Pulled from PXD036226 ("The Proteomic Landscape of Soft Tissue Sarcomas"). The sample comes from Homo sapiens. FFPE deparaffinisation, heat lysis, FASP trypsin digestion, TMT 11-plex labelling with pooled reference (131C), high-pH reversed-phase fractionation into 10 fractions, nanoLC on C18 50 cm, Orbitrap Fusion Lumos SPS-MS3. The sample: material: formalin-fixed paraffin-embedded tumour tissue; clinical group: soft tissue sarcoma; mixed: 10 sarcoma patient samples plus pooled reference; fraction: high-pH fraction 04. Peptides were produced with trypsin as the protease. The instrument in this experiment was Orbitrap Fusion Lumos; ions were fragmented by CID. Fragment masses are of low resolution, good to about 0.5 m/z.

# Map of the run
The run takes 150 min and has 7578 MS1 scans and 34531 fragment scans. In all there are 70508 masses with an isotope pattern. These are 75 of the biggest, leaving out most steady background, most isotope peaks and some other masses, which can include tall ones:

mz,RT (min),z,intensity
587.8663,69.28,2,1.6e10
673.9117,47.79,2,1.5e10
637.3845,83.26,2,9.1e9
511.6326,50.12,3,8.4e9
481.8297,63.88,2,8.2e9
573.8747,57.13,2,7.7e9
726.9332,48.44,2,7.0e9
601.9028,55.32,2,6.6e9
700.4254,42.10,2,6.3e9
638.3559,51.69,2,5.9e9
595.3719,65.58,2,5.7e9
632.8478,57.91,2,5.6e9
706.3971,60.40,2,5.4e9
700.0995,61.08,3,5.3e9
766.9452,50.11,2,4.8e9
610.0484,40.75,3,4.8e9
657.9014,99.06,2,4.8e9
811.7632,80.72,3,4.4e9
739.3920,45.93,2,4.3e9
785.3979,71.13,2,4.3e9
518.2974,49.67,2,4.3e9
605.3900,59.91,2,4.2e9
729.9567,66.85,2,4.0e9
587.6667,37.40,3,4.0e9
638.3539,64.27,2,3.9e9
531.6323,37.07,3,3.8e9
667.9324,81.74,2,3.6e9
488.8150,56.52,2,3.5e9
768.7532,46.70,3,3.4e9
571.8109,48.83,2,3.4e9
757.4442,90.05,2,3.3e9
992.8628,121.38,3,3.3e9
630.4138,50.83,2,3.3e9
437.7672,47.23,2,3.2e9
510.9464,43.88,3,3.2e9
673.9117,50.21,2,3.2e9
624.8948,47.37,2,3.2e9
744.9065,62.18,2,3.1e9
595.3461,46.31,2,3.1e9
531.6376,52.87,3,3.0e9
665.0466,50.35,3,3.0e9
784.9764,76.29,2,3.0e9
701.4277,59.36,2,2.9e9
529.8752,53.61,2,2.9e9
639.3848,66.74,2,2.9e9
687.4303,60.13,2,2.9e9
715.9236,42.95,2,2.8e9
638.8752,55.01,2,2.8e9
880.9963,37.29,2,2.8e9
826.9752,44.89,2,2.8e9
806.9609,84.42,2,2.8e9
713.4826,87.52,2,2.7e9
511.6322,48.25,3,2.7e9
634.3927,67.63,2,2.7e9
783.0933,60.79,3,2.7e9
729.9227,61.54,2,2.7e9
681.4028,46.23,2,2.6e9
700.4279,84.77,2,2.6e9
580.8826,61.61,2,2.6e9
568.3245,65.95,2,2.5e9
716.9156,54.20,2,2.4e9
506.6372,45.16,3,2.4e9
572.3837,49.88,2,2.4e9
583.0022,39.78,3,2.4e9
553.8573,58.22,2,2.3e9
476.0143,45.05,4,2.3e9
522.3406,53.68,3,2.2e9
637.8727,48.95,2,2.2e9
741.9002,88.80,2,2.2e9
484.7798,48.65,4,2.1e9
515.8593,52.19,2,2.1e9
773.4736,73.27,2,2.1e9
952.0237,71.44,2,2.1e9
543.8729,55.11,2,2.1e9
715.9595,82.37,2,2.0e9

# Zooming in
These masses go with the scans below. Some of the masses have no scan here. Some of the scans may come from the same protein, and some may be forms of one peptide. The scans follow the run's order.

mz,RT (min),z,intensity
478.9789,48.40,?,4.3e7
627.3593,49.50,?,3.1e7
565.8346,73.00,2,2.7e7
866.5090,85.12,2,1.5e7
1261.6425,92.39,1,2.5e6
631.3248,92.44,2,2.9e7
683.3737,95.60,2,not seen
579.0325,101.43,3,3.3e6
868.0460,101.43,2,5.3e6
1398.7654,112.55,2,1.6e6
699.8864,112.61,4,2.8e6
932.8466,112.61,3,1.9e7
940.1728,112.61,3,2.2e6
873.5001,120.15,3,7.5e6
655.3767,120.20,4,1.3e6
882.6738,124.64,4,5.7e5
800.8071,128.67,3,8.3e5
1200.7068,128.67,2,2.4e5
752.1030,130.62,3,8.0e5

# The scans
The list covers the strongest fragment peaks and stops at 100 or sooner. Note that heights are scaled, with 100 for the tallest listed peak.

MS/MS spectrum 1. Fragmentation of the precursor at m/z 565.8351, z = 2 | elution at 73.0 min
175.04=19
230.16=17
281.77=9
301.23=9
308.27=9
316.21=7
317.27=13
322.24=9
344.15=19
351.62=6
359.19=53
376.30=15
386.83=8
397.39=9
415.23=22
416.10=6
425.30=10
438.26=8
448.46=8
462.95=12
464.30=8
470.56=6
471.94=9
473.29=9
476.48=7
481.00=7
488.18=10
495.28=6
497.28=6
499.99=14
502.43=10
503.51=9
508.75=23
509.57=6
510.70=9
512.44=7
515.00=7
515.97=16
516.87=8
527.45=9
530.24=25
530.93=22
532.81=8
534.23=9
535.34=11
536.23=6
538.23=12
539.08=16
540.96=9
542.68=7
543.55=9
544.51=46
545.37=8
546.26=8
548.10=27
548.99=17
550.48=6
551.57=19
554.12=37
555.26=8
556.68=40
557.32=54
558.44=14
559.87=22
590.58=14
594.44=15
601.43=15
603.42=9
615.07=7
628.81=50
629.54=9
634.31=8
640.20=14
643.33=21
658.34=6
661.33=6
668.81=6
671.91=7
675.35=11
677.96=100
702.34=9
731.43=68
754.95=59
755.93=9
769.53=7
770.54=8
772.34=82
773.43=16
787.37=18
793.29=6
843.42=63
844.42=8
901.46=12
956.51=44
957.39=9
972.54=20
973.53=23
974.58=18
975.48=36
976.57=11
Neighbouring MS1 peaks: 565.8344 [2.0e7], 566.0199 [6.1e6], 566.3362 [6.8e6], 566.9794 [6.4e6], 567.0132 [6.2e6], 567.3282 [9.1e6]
Interpretation: (tmt)-NWIEALR, probability 99%
Assigned peaks: y(1) = 175.04, y(5)++ = 301.23, a(1) = 316.21, b(1) = 344.15, y(3) = 359.19, y(4) = 488.18, b(2) = 530.24, precursor-H2O++ = 557.32, y(5) = 601.43, b(3) = 643.33, y(6)-H2O = 769.53, b(4) = 772.34, b(4) iso1 = 773.43, y(6) = 787.37, b(5) = 843.42, b(5) iso1 = 844.42, b(6) = 956.51, b(6) iso1 = 957.39

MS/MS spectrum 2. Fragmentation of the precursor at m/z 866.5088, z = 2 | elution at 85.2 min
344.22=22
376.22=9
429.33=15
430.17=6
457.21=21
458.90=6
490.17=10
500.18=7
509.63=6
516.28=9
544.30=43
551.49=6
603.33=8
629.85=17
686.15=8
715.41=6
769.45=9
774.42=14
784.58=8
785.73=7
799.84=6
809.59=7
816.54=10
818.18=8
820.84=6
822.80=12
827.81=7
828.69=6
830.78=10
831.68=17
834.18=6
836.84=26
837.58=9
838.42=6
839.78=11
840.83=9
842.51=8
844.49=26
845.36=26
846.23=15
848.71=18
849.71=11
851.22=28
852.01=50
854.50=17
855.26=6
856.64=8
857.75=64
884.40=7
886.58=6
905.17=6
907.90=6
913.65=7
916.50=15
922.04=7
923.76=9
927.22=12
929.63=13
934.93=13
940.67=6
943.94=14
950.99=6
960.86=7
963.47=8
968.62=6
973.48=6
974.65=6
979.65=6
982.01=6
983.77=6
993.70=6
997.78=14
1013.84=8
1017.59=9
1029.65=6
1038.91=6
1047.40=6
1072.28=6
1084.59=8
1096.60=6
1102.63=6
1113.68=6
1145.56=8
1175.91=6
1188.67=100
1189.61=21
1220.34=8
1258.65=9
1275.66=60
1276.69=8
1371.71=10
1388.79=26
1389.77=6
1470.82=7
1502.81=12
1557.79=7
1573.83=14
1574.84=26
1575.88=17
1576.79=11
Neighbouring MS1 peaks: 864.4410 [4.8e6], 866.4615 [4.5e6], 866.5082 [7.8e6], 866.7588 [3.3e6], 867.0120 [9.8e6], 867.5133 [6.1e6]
Interpretation: (tmt)-NLSPQFTQLLVSR, probability 99%
Assigned peaks: b(1) = 344.22, a(2) = 429.33, b(2) = 457.21, a(3) = 516.28, b(3) = 544.30, y(6) = 715.41, b(5) = 769.45, y(7) = 816.54, precursor-H2O++ = 857.75, b(6) = 916.50, y(8) = 963.47, b(7) = 1017.59, b(8) = 1145.56, y(10) = 1188.67, y(10) iso1 = 1189.61, b(9) = 1258.65, y(11) = 1275.66, y(11) iso1 = 1276.69, b(10) or y(12)-NH3 = 1371.71, y(12) = 1388.79, y(12) iso1 = 1389.77, b(11) = 1470.82, b(12) = 1557.79

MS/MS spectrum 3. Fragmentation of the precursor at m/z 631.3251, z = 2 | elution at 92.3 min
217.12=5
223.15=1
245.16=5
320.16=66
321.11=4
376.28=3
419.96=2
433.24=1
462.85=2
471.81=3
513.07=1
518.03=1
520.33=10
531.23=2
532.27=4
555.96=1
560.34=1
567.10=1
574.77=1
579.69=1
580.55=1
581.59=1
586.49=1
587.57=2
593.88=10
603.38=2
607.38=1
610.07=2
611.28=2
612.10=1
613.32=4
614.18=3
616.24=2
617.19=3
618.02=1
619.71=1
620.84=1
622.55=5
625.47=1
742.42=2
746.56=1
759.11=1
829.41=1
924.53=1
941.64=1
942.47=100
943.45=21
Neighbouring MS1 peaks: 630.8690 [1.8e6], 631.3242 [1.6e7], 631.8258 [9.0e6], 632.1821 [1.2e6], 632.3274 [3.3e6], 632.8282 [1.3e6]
Interpretation: (tmt)-YYGESLPFG, probability 99%
Assigned peaks: y(3) = 320.16, y(5) = 520.33, b(3) = 613.32, precursor-H2O++ = 622.55, b(6) = 942.47, b(6) iso1 = 943.45

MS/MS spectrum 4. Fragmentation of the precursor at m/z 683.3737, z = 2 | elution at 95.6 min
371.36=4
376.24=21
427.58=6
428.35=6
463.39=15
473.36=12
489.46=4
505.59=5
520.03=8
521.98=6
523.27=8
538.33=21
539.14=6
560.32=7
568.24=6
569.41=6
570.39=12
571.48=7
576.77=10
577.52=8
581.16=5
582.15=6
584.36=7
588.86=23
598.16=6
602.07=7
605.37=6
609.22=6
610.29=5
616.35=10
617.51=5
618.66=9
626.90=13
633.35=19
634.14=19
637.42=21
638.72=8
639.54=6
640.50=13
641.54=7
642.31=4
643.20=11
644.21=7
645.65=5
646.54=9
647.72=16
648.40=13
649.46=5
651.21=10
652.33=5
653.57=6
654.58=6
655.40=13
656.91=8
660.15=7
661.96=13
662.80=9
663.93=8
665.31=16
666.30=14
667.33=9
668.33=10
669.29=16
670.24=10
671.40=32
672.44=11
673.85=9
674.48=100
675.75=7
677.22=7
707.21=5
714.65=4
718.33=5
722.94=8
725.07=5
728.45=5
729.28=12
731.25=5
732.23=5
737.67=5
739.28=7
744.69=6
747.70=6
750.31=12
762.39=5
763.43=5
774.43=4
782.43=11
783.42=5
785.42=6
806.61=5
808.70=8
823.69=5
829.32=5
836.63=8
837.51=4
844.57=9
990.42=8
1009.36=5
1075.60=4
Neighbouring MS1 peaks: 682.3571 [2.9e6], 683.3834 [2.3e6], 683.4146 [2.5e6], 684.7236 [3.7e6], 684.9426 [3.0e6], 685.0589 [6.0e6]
Interpretation: (ac)-M(ox)TPDLLNFK(tmt), probability 99%
Assigned peaks: y(1) = 376.24, y(2) = 523.27, y(7)++ = 538.33, y(8)++ = 588.86, b(5)-H2O = 598.16, b(5) = 616.35, b(5) iso1 = 617.51, y(3) = 637.42, precursor-H2O++ = 674.48, b(6) = 729.28, y(4) = 750.31, b(8) = 990.42, y(7) = 1075.60

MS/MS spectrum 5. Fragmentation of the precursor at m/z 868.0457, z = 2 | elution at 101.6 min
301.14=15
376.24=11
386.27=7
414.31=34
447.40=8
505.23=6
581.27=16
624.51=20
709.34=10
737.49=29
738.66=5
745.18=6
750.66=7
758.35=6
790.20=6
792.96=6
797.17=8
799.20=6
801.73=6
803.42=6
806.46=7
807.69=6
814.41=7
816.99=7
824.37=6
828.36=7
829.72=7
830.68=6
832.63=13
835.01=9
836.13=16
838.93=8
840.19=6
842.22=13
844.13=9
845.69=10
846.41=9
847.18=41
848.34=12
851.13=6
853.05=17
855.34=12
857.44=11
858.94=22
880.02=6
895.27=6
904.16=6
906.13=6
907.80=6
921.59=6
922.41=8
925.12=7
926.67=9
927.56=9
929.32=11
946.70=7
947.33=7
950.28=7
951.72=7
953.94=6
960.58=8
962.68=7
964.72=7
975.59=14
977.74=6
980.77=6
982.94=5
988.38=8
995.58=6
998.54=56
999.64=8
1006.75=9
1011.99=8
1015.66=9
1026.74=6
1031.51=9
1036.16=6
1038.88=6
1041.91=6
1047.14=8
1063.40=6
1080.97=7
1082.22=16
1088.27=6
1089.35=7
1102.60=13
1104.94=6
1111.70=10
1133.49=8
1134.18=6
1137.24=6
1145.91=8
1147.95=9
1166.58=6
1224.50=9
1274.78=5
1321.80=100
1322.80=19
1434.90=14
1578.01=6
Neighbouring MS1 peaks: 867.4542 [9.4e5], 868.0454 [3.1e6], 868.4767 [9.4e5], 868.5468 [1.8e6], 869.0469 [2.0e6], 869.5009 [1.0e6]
Interpretation: (tmt)-ALPLIPIVVEQTGR, probability 99%
Assigned peaks: b(1) = 301.14, a(2) = 386.27, b(2) = 414.31, b(4) = 624.51, b(5) = 737.49, b(5) iso1 = 738.66, precursor-H2O++ = 858.94, y(9) = 998.54, y(9) iso1 = 999.64, y(10) = 1111.70, b(9) = 1145.91, b(10) = 1274.78, y(12) = 1321.80, y(12) iso1 = 1322.80, y(13) = 1434.90

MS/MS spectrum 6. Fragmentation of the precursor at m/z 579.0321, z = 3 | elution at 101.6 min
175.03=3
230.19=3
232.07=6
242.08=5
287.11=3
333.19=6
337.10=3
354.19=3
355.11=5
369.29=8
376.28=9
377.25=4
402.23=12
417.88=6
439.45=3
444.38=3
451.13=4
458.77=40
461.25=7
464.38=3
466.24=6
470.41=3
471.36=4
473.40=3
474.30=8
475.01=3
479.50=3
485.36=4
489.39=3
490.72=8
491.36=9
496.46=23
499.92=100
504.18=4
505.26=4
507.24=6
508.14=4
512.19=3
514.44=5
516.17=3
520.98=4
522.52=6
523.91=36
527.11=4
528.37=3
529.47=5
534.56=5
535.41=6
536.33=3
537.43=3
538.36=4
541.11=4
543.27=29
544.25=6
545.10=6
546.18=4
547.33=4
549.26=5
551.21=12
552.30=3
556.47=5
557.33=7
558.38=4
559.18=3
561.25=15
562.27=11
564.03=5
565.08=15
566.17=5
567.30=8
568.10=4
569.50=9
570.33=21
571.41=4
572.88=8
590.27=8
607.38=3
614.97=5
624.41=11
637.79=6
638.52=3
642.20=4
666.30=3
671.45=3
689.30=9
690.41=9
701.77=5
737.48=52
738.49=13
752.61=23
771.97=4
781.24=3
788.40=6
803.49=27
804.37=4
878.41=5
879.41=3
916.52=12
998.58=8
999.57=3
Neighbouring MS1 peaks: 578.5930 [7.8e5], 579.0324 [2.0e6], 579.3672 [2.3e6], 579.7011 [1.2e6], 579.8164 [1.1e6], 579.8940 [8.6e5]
Same neutral mass as scan 5, at another charge and at about the same time. Shared peaks include that scan's b(4), b(5) and y(9).
Interpretation: (tmt)-ALPLIPIVVEQTGR, probability 99%
Assigned peaks: y(1) = 175.03, y(2) = 232.07, y(3) = 333.19, y(4) = 461.25, y(9)++ = 499.92, b(8)++ = 523.91, y(5) = 590.27, b(4) = 624.41, y(6) = 689.30, b(5) = 737.48, b(5) iso1 = 738.49, b(12)++ = 752.61, y(7) = 788.40, y(9) = 998.58, y(9) iso1 = 999.57

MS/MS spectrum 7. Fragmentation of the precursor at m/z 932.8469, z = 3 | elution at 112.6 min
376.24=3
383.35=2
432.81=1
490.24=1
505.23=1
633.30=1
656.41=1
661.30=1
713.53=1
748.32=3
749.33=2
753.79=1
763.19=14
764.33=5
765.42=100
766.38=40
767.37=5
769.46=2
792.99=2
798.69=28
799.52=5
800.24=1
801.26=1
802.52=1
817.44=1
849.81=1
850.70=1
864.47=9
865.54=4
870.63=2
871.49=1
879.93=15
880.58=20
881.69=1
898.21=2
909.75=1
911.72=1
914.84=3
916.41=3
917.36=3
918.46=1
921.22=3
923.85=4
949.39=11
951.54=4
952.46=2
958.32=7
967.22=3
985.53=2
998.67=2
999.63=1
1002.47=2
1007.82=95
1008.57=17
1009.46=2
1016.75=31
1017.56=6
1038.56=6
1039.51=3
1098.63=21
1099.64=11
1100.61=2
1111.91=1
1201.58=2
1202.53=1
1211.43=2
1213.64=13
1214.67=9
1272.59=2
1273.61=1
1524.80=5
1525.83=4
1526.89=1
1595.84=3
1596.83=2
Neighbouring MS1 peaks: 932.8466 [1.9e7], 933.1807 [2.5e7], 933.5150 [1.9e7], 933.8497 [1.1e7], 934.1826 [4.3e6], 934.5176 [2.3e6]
Interpretation: (tmt)-LVVDLTDIDPDVAYSSVPYEK(tmt), probability 99%
Assigned peaks: y(1) = 376.24, y(4)++ = 383.35, y(4)-NH3 = 748.32, y(4)-NH3 iso1 = 749.33, b(12)++ = 763.19, y(4) = 765.42, y(4) iso1 = 766.38, b(13)++ = 798.69, y(5) = 864.47, y(5) iso1 = 865.54, b(14)++ = 879.93, y(6) = 951.54, y(6) iso1 = 952.46, b(16)++ = 967.22, b(17)-H2O++ = 1007.82, b(17)++ = 1016.75, y(7) = 1038.56, y(7) iso1 = 1039.51, b(8) = 1098.63, b(8) iso1 = 1099.64, y(8) = 1201.58, y(8) iso1 = 1202.53, b(9) = 1213.64, b(9) iso1 = 1214.67, b(12) = 1524.80, b(12) iso1 = 1525.83, b(13) = 1595.84, b(13) iso1 = 1596.83

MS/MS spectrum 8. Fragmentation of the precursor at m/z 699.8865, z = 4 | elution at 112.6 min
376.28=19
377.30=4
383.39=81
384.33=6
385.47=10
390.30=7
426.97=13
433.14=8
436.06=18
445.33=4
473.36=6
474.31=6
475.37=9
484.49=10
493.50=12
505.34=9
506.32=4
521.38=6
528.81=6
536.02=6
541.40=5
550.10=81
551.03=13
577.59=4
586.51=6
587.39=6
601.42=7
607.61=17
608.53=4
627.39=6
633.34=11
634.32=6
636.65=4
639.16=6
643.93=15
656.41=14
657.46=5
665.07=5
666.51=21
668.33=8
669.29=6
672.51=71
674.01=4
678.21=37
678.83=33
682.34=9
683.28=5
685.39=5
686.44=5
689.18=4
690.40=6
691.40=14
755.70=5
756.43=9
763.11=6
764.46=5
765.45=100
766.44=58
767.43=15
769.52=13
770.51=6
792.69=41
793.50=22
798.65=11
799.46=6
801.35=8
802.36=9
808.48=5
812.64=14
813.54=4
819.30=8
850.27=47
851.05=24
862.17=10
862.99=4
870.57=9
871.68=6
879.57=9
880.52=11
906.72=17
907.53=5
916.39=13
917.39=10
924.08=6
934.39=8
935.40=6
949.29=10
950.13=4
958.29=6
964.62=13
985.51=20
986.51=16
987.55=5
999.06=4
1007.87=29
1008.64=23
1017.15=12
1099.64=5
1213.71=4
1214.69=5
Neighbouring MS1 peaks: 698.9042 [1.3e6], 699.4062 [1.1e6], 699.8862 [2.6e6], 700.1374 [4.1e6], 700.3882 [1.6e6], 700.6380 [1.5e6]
The same neutral mass as scan 7, at another charge and at about the same time. Recurring here: that scan's b(9), b(13)++, y(1), y(4) and y(4)++.
Interpretation: (tmt)-LVVDLTDIDPDVAYSSVPYEK(tmt), probability 99%
Assigned peaks: y(1) = 376.28, y(1) iso1 = 377.30, y(4)++ = 383.39, y(2) = 505.34, b(3) = 541.40, b(8)++ = 550.10, b(4) = 656.41, b(4) iso1 = 657.46, y(3) = 668.33, y(4) = 765.45, y(4) iso1 = 766.44, b(5) = 769.52, b(5) iso1 = 770.51, y(12)++ = 792.69, b(13)++ = 798.65, y(13)++ = 850.27, b(6) = 870.57, b(6) iso1 = 871.68, y(14)++ = 906.72, b(7) = 985.51, b(9) = 1213.71

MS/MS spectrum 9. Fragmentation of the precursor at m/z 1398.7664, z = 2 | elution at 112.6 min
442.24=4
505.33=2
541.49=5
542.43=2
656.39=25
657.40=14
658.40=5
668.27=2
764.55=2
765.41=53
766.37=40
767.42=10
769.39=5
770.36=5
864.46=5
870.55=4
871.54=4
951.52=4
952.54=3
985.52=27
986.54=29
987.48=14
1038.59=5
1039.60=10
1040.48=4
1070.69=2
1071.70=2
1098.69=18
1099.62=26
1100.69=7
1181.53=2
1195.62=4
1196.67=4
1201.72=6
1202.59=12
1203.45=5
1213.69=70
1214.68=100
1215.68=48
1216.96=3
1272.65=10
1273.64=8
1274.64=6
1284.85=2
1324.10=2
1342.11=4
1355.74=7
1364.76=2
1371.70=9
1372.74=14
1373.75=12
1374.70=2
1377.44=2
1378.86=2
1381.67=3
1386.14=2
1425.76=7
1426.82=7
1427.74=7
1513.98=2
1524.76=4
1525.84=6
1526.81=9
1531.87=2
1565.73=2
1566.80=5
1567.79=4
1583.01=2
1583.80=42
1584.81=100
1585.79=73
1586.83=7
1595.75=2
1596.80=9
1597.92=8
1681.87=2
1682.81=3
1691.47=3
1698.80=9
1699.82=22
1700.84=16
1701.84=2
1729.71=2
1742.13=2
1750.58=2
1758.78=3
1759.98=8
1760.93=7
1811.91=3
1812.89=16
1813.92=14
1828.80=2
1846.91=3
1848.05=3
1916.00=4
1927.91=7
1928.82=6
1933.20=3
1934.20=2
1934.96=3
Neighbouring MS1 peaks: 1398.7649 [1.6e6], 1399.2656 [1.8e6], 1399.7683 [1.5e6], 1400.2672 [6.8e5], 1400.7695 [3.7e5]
Same neutral mass as scan 7, at another charge and at about the same time. Recurring here: scan 7's b(9), b(12), b(13), y(4), y(5), y(6), y(7) and y(8).
Interpretation: (tmt)-LVVDLTDIDPDVAYSSVPYEK(tmt), probability 99%
Assigned peaks: b(2) = 442.24, y(2) = 505.33, b(3) = 541.49, b(3) iso1 = 542.43, b(4) = 656.39, b(4) iso1 = 657.40, y(3) = 668.27, y(4) = 765.41, b(5) = 769.39, y(5) = 864.46, b(6) = 870.55, y(6) = 951.52, b(7) = 985.52, y(7) = 1038.59, a(8) = 1070.69, b(8) = 1098.69, b(9)-H2O = 1195.62, b(9)-NH3 = 1196.67, y(8) = 1201.72, b(9) = 1213.69, y(9) = 1272.65, y(9) iso1 = 1273.64, y(10) = 1371.70, b(11) = 1425.76, b(11) iso1 = 1426.82, b(12) = 1524.76, y(12)-NH3 = 1566.80, y(12)-NH3 iso1 = 1567.79, y(12) = 1583.80, b(13) = 1595.75, y(13)-NH3 = 1681.87, y(13) = 1698.80, b(14) = 1758.78, y(14) = 1811.91

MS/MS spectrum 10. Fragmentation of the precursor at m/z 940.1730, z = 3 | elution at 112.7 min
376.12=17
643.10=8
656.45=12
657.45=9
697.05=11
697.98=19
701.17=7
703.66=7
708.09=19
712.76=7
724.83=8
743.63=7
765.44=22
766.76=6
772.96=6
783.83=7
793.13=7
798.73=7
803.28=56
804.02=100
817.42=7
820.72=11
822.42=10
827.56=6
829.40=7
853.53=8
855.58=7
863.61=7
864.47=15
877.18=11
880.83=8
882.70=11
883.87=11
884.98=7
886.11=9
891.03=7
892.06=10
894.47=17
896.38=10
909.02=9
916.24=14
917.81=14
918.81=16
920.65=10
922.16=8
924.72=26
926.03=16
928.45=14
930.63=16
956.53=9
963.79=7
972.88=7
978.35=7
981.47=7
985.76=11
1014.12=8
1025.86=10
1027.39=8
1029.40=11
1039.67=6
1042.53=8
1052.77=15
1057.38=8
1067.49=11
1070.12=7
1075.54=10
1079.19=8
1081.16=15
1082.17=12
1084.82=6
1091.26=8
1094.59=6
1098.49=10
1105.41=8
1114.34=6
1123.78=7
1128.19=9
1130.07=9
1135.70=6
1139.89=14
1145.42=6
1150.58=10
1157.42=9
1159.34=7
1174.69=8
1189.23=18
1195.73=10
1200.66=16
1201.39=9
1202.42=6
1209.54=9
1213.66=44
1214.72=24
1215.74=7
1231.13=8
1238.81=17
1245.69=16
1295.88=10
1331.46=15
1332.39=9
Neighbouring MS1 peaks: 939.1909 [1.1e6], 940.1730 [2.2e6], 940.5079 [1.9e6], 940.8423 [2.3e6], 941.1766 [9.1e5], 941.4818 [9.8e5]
Interpretation: none found

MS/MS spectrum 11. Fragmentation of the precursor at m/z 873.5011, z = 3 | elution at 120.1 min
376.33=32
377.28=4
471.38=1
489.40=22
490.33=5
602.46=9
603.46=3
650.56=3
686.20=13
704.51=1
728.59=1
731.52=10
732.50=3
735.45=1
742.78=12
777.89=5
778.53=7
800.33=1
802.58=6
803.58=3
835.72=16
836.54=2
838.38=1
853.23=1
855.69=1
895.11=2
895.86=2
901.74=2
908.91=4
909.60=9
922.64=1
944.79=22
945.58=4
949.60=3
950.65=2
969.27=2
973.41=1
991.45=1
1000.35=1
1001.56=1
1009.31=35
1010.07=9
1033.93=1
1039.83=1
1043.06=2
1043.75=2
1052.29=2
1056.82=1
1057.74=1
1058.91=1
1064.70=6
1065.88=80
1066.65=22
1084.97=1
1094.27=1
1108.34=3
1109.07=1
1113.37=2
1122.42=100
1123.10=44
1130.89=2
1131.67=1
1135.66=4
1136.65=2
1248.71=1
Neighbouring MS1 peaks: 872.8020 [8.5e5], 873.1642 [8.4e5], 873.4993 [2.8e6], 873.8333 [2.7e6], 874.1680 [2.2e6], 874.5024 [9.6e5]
Interpretation: (tmt)-HLNFLTSEQALADFAELIK(tmt), probability 99%
Assigned peaks: y(1) = 376.33, y(1) iso1 = 377.28, y(2) = 489.40, y(2) iso1 = 490.33, y(3) = 602.46, y(3) iso1 = 603.46, b(9)++ = 650.56, b(10)++ = 686.20, y(4) = 731.52, y(4) iso1 = 732.50, b(11)++ = 742.78, b(12)++ = 777.89, y(5) = 802.58, y(5) iso1 = 803.58, b(13)++ = 835.72, b(14)++ = 908.91, b(15)++ = 944.79, y(6) = 949.60, y(6) iso1 = 950.65, b(16)++ = 1009.31, y(7) = 1064.70, b(17)++ = 1065.88, b(18)++ = 1122.42, y(8) = 1135.66, y(8) iso1 = 1136.65

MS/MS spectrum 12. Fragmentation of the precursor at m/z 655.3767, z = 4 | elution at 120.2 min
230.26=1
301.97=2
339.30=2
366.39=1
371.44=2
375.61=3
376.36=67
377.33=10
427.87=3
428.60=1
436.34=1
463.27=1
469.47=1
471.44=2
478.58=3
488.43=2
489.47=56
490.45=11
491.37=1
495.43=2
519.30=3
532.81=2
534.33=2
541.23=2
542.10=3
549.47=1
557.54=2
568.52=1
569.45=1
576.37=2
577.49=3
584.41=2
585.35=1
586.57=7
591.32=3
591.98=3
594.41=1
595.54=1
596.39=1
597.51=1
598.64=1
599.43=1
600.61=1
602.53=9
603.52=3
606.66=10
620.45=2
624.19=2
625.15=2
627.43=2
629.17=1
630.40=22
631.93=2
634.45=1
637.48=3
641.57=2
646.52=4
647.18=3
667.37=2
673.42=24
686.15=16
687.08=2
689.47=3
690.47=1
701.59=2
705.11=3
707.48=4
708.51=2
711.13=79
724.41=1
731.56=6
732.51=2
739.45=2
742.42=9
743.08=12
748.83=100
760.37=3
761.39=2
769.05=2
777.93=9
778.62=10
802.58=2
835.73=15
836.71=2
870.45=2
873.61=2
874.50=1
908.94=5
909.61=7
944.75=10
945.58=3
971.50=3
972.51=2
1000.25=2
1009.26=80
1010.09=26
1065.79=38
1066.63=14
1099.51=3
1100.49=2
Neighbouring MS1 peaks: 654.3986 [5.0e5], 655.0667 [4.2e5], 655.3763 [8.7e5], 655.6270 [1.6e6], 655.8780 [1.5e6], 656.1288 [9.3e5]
The same neutral mass as scan 11, at another charge and at about the same time. The peaks in common include that scan's b(15)++, b(16)++, b(17)++, y(1), y(2), y(3), y(4) and y(5).
Interpretation: (tmt)-HLNFLTSEQALADFAELIK(tmt), probability 99%
Assigned peaks: y(1) = 376.36, y(1) iso1 = 377.33, b(5)++ = 427.87, y(2)-H2O = 471.44, y(2) = 489.47, y(2) iso1 = 490.45, b(3)-H2O = 576.37, y(3) = 602.53, y(3) iso1 = 603.52, y(9)++ = 625.15, b(10)++ = 686.15, y(4) = 731.56, y(4) iso1 = 732.51, b(11)++ = 742.42, b(12)++ = 777.93, y(5) = 802.58, b(13)++ = 835.73, b(15)++ = 944.75, b(16)++ = 1009.26, b(17)++ = 1065.79

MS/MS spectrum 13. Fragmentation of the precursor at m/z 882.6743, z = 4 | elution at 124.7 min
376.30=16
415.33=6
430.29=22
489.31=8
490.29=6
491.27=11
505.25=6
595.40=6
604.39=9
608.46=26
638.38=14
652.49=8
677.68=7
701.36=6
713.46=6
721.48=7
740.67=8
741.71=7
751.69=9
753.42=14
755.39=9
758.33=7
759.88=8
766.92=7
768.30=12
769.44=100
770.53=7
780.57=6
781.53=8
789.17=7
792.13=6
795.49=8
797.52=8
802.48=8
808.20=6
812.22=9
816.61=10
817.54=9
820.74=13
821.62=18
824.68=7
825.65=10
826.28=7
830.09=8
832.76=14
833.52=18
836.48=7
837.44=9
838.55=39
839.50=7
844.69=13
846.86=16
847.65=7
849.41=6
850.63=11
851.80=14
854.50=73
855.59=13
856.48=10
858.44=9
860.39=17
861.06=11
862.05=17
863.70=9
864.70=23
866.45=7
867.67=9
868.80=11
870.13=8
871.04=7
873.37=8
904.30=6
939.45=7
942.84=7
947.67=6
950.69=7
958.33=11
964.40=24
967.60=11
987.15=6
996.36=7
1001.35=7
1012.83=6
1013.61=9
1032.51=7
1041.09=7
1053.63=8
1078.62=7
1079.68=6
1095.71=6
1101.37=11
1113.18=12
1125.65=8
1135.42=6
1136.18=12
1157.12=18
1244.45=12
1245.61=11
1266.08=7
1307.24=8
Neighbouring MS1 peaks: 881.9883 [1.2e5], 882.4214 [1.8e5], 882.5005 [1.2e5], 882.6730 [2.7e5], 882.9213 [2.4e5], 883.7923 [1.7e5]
Interpretation: (tmt)-QALVNC(cam)NWSSFNDETC(cam)LMMINMFDK(tmt) isolated at M+1, probability 85%
Assigned peaks: y(1) = 376.30, y(2) = 491.27, y(3) = 638.38, b(5) = 755.39, y(4) = 769.44, y(4) iso1 = 770.53, y(5)-NH3 = 866.45, b(16)++ = 1078.62, y(16)++ = 1113.18, b(19)++ = 1266.08

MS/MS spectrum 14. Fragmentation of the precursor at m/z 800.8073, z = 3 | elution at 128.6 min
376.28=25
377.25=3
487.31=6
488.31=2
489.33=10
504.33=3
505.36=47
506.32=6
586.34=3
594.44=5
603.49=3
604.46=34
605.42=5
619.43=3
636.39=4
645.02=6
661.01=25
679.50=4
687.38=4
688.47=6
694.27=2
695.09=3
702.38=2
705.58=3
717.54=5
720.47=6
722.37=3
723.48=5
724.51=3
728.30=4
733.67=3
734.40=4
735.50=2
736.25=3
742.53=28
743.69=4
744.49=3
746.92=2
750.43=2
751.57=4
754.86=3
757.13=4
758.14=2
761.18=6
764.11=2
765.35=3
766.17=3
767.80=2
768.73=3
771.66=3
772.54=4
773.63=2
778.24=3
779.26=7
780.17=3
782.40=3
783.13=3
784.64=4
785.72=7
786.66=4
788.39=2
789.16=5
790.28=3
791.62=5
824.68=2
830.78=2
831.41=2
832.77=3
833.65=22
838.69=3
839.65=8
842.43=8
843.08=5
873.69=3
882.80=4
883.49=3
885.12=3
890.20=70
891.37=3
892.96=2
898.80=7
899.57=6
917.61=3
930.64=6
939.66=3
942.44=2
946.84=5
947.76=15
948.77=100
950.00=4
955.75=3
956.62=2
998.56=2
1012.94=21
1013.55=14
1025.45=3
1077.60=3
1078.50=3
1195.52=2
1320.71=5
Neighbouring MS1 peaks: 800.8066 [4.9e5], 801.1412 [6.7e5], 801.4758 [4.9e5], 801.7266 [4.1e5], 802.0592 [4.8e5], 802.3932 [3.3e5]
Interpretation: (tmt)-LIYTPIFNEYISLVEK(tmt), probability 98%
Assigned peaks: y(1) = 376.28, y(1) iso1 = 377.25, y(2)-H2O = 487.31, y(2) = 505.36, y(2) iso1 = 506.32, y(3) = 604.46, b(3) = 619.43, b(9)++ = 661.01, y(4) = 717.54, b(4) = 720.47, b(10)++ = 742.53, b(12)-H2O++ = 833.65, b(13)-H2O++ = 890.20, y(6) = 917.61, b(6) = 930.64, b(14)++ = 948.77, b(15)++ = 1012.94, b(7) = 1077.60, b(7) iso1 = 1078.50, b(9) = 1320.71

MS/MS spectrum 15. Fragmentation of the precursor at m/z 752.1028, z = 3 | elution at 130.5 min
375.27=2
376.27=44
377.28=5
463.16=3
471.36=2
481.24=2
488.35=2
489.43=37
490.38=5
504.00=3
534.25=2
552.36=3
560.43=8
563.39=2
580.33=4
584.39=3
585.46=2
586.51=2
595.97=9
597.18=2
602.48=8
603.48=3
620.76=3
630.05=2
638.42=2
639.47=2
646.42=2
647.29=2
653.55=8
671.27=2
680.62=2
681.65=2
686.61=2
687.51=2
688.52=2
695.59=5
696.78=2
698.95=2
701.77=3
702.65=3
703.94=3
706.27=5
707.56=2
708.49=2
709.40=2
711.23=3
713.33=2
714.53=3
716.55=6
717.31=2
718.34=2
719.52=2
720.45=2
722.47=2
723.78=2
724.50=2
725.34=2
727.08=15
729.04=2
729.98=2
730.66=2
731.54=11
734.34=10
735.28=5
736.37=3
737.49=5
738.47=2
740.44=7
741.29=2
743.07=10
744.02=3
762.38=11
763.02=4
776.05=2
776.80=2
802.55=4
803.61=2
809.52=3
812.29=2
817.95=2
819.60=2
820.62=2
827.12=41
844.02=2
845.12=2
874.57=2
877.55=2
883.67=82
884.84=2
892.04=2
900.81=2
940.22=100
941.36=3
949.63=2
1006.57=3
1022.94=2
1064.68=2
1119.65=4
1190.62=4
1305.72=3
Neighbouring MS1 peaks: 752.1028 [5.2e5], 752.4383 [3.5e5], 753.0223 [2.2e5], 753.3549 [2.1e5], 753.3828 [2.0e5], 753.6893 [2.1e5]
Against scan 12, the neutral mass is about 364.19 Da lighter. Shared peaks include scan 12's y(1), y(2), y(3), y(4) and y(5). Moved by the same mass, divided by the ion's charge: scan 12's b(12)++ to 595.97 (b(9)++ here), b(15)++ to 762.38 (b(12)++ here), b(16)++ to 827.12 (b(13)++ here), b(17)++ to 883.67 (b(14)++ here).
Interpretation: (tmt)-FLTSEQALADFAELIK(tmt), probability 99%
Assigned peaks: y(1) = 376.27, y(2)-H2O = 471.36, y(2) = 489.43, b(9)++ = 595.97, y(3) = 602.48, y(3) iso1 = 603.48, y(4)-NH3 = 714.53, y(11)++ = 724.50, b(11)++ = 727.08, y(4) = 731.54, b(12)++ = 762.38, y(5) = 802.55, y(5) iso1 = 803.61, b(13)++ = 827.12, b(14)++ = 883.67, b(15)++ = 940.22, y(6) = 949.63, b(7) = 1006.57, b(8) = 1119.65, b(9) = 1190.62, b(10) = 1305.72

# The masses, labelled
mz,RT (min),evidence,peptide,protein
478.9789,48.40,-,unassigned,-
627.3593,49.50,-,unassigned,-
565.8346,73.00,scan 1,(tmt)-NWIEALR,TRIOBP (or a close relative)
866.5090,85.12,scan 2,(tmt)-NLSPQFTQLLVSR,PEF1
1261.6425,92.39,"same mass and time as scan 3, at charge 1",(tmt)-YYGESLPFG,PRCP
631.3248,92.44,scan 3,(tmt)-YYGESLPFG,PRCP
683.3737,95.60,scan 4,(ac)-M(ox)TPDLLNFK(tmt),TRIOBP (or a close relative)
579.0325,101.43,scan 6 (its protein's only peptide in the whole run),(tmt)-ALPLIPIVVEQTGR,CLPP (rests on one peptide)
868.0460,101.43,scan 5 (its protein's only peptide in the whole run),(tmt)-ALPLIPIVVEQTGR,CLPP (rests on one peptide)
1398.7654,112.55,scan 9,(tmt)-LVVDLTDIDPDVAYSSVPYEK(tmt),LTA4H
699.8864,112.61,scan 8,(tmt)-LVVDLTDIDPDVAYSSVPYEK(tmt),LTA4H
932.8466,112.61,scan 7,(tmt)-LVVDLTDIDPDVAYSSVPYEK(tmt),LTA4H
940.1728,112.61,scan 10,unassigned,-
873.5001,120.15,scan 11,(tmt)-HLNFLTSEQALADFAELIK(tmt),PRCP
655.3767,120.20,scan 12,(tmt)-HLNFLTSEQALADFAELIK(tmt),PRCP
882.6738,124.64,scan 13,(tmt)-QALVNC(cam)NWSSFNDETC(cam)LMMINMFDK(tmt) isolated at M+1,PEF1
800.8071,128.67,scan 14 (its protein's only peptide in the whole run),(tmt)-LIYTPIFNEYISLVEK(tmt),ARL2BP (rests on one peptide)
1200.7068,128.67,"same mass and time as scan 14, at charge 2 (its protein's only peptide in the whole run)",(tmt)-LIYTPIFNEYISLVEK(tmt),ARL2BP (rests on one peptide)
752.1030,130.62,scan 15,(tmt)-FLTSEQALADFAELIK(tmt),PRCP

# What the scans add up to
- Scans 1 and 4: 2 peptides of Isoform 1 of TRIO and F-actin-binding protein (TRIOBP, Q9H2D6-5). These scans cover residues 1-9 and 105-111 of its 593 residues. Each could also come from a close relative.
- Scans 2 and 13: 2 peptides of Peflin (PEF1, Q9UBV8). These scans cover residues 141-165 and 216-228 of its 284 residues.
- Scans 3, 11, 12 and 15: 3 peptides of Lysosomal Pro-X carboxypeptidase (PRCP, P42785). These scans cover residues 124-132 and 141-159 of its 496 residues.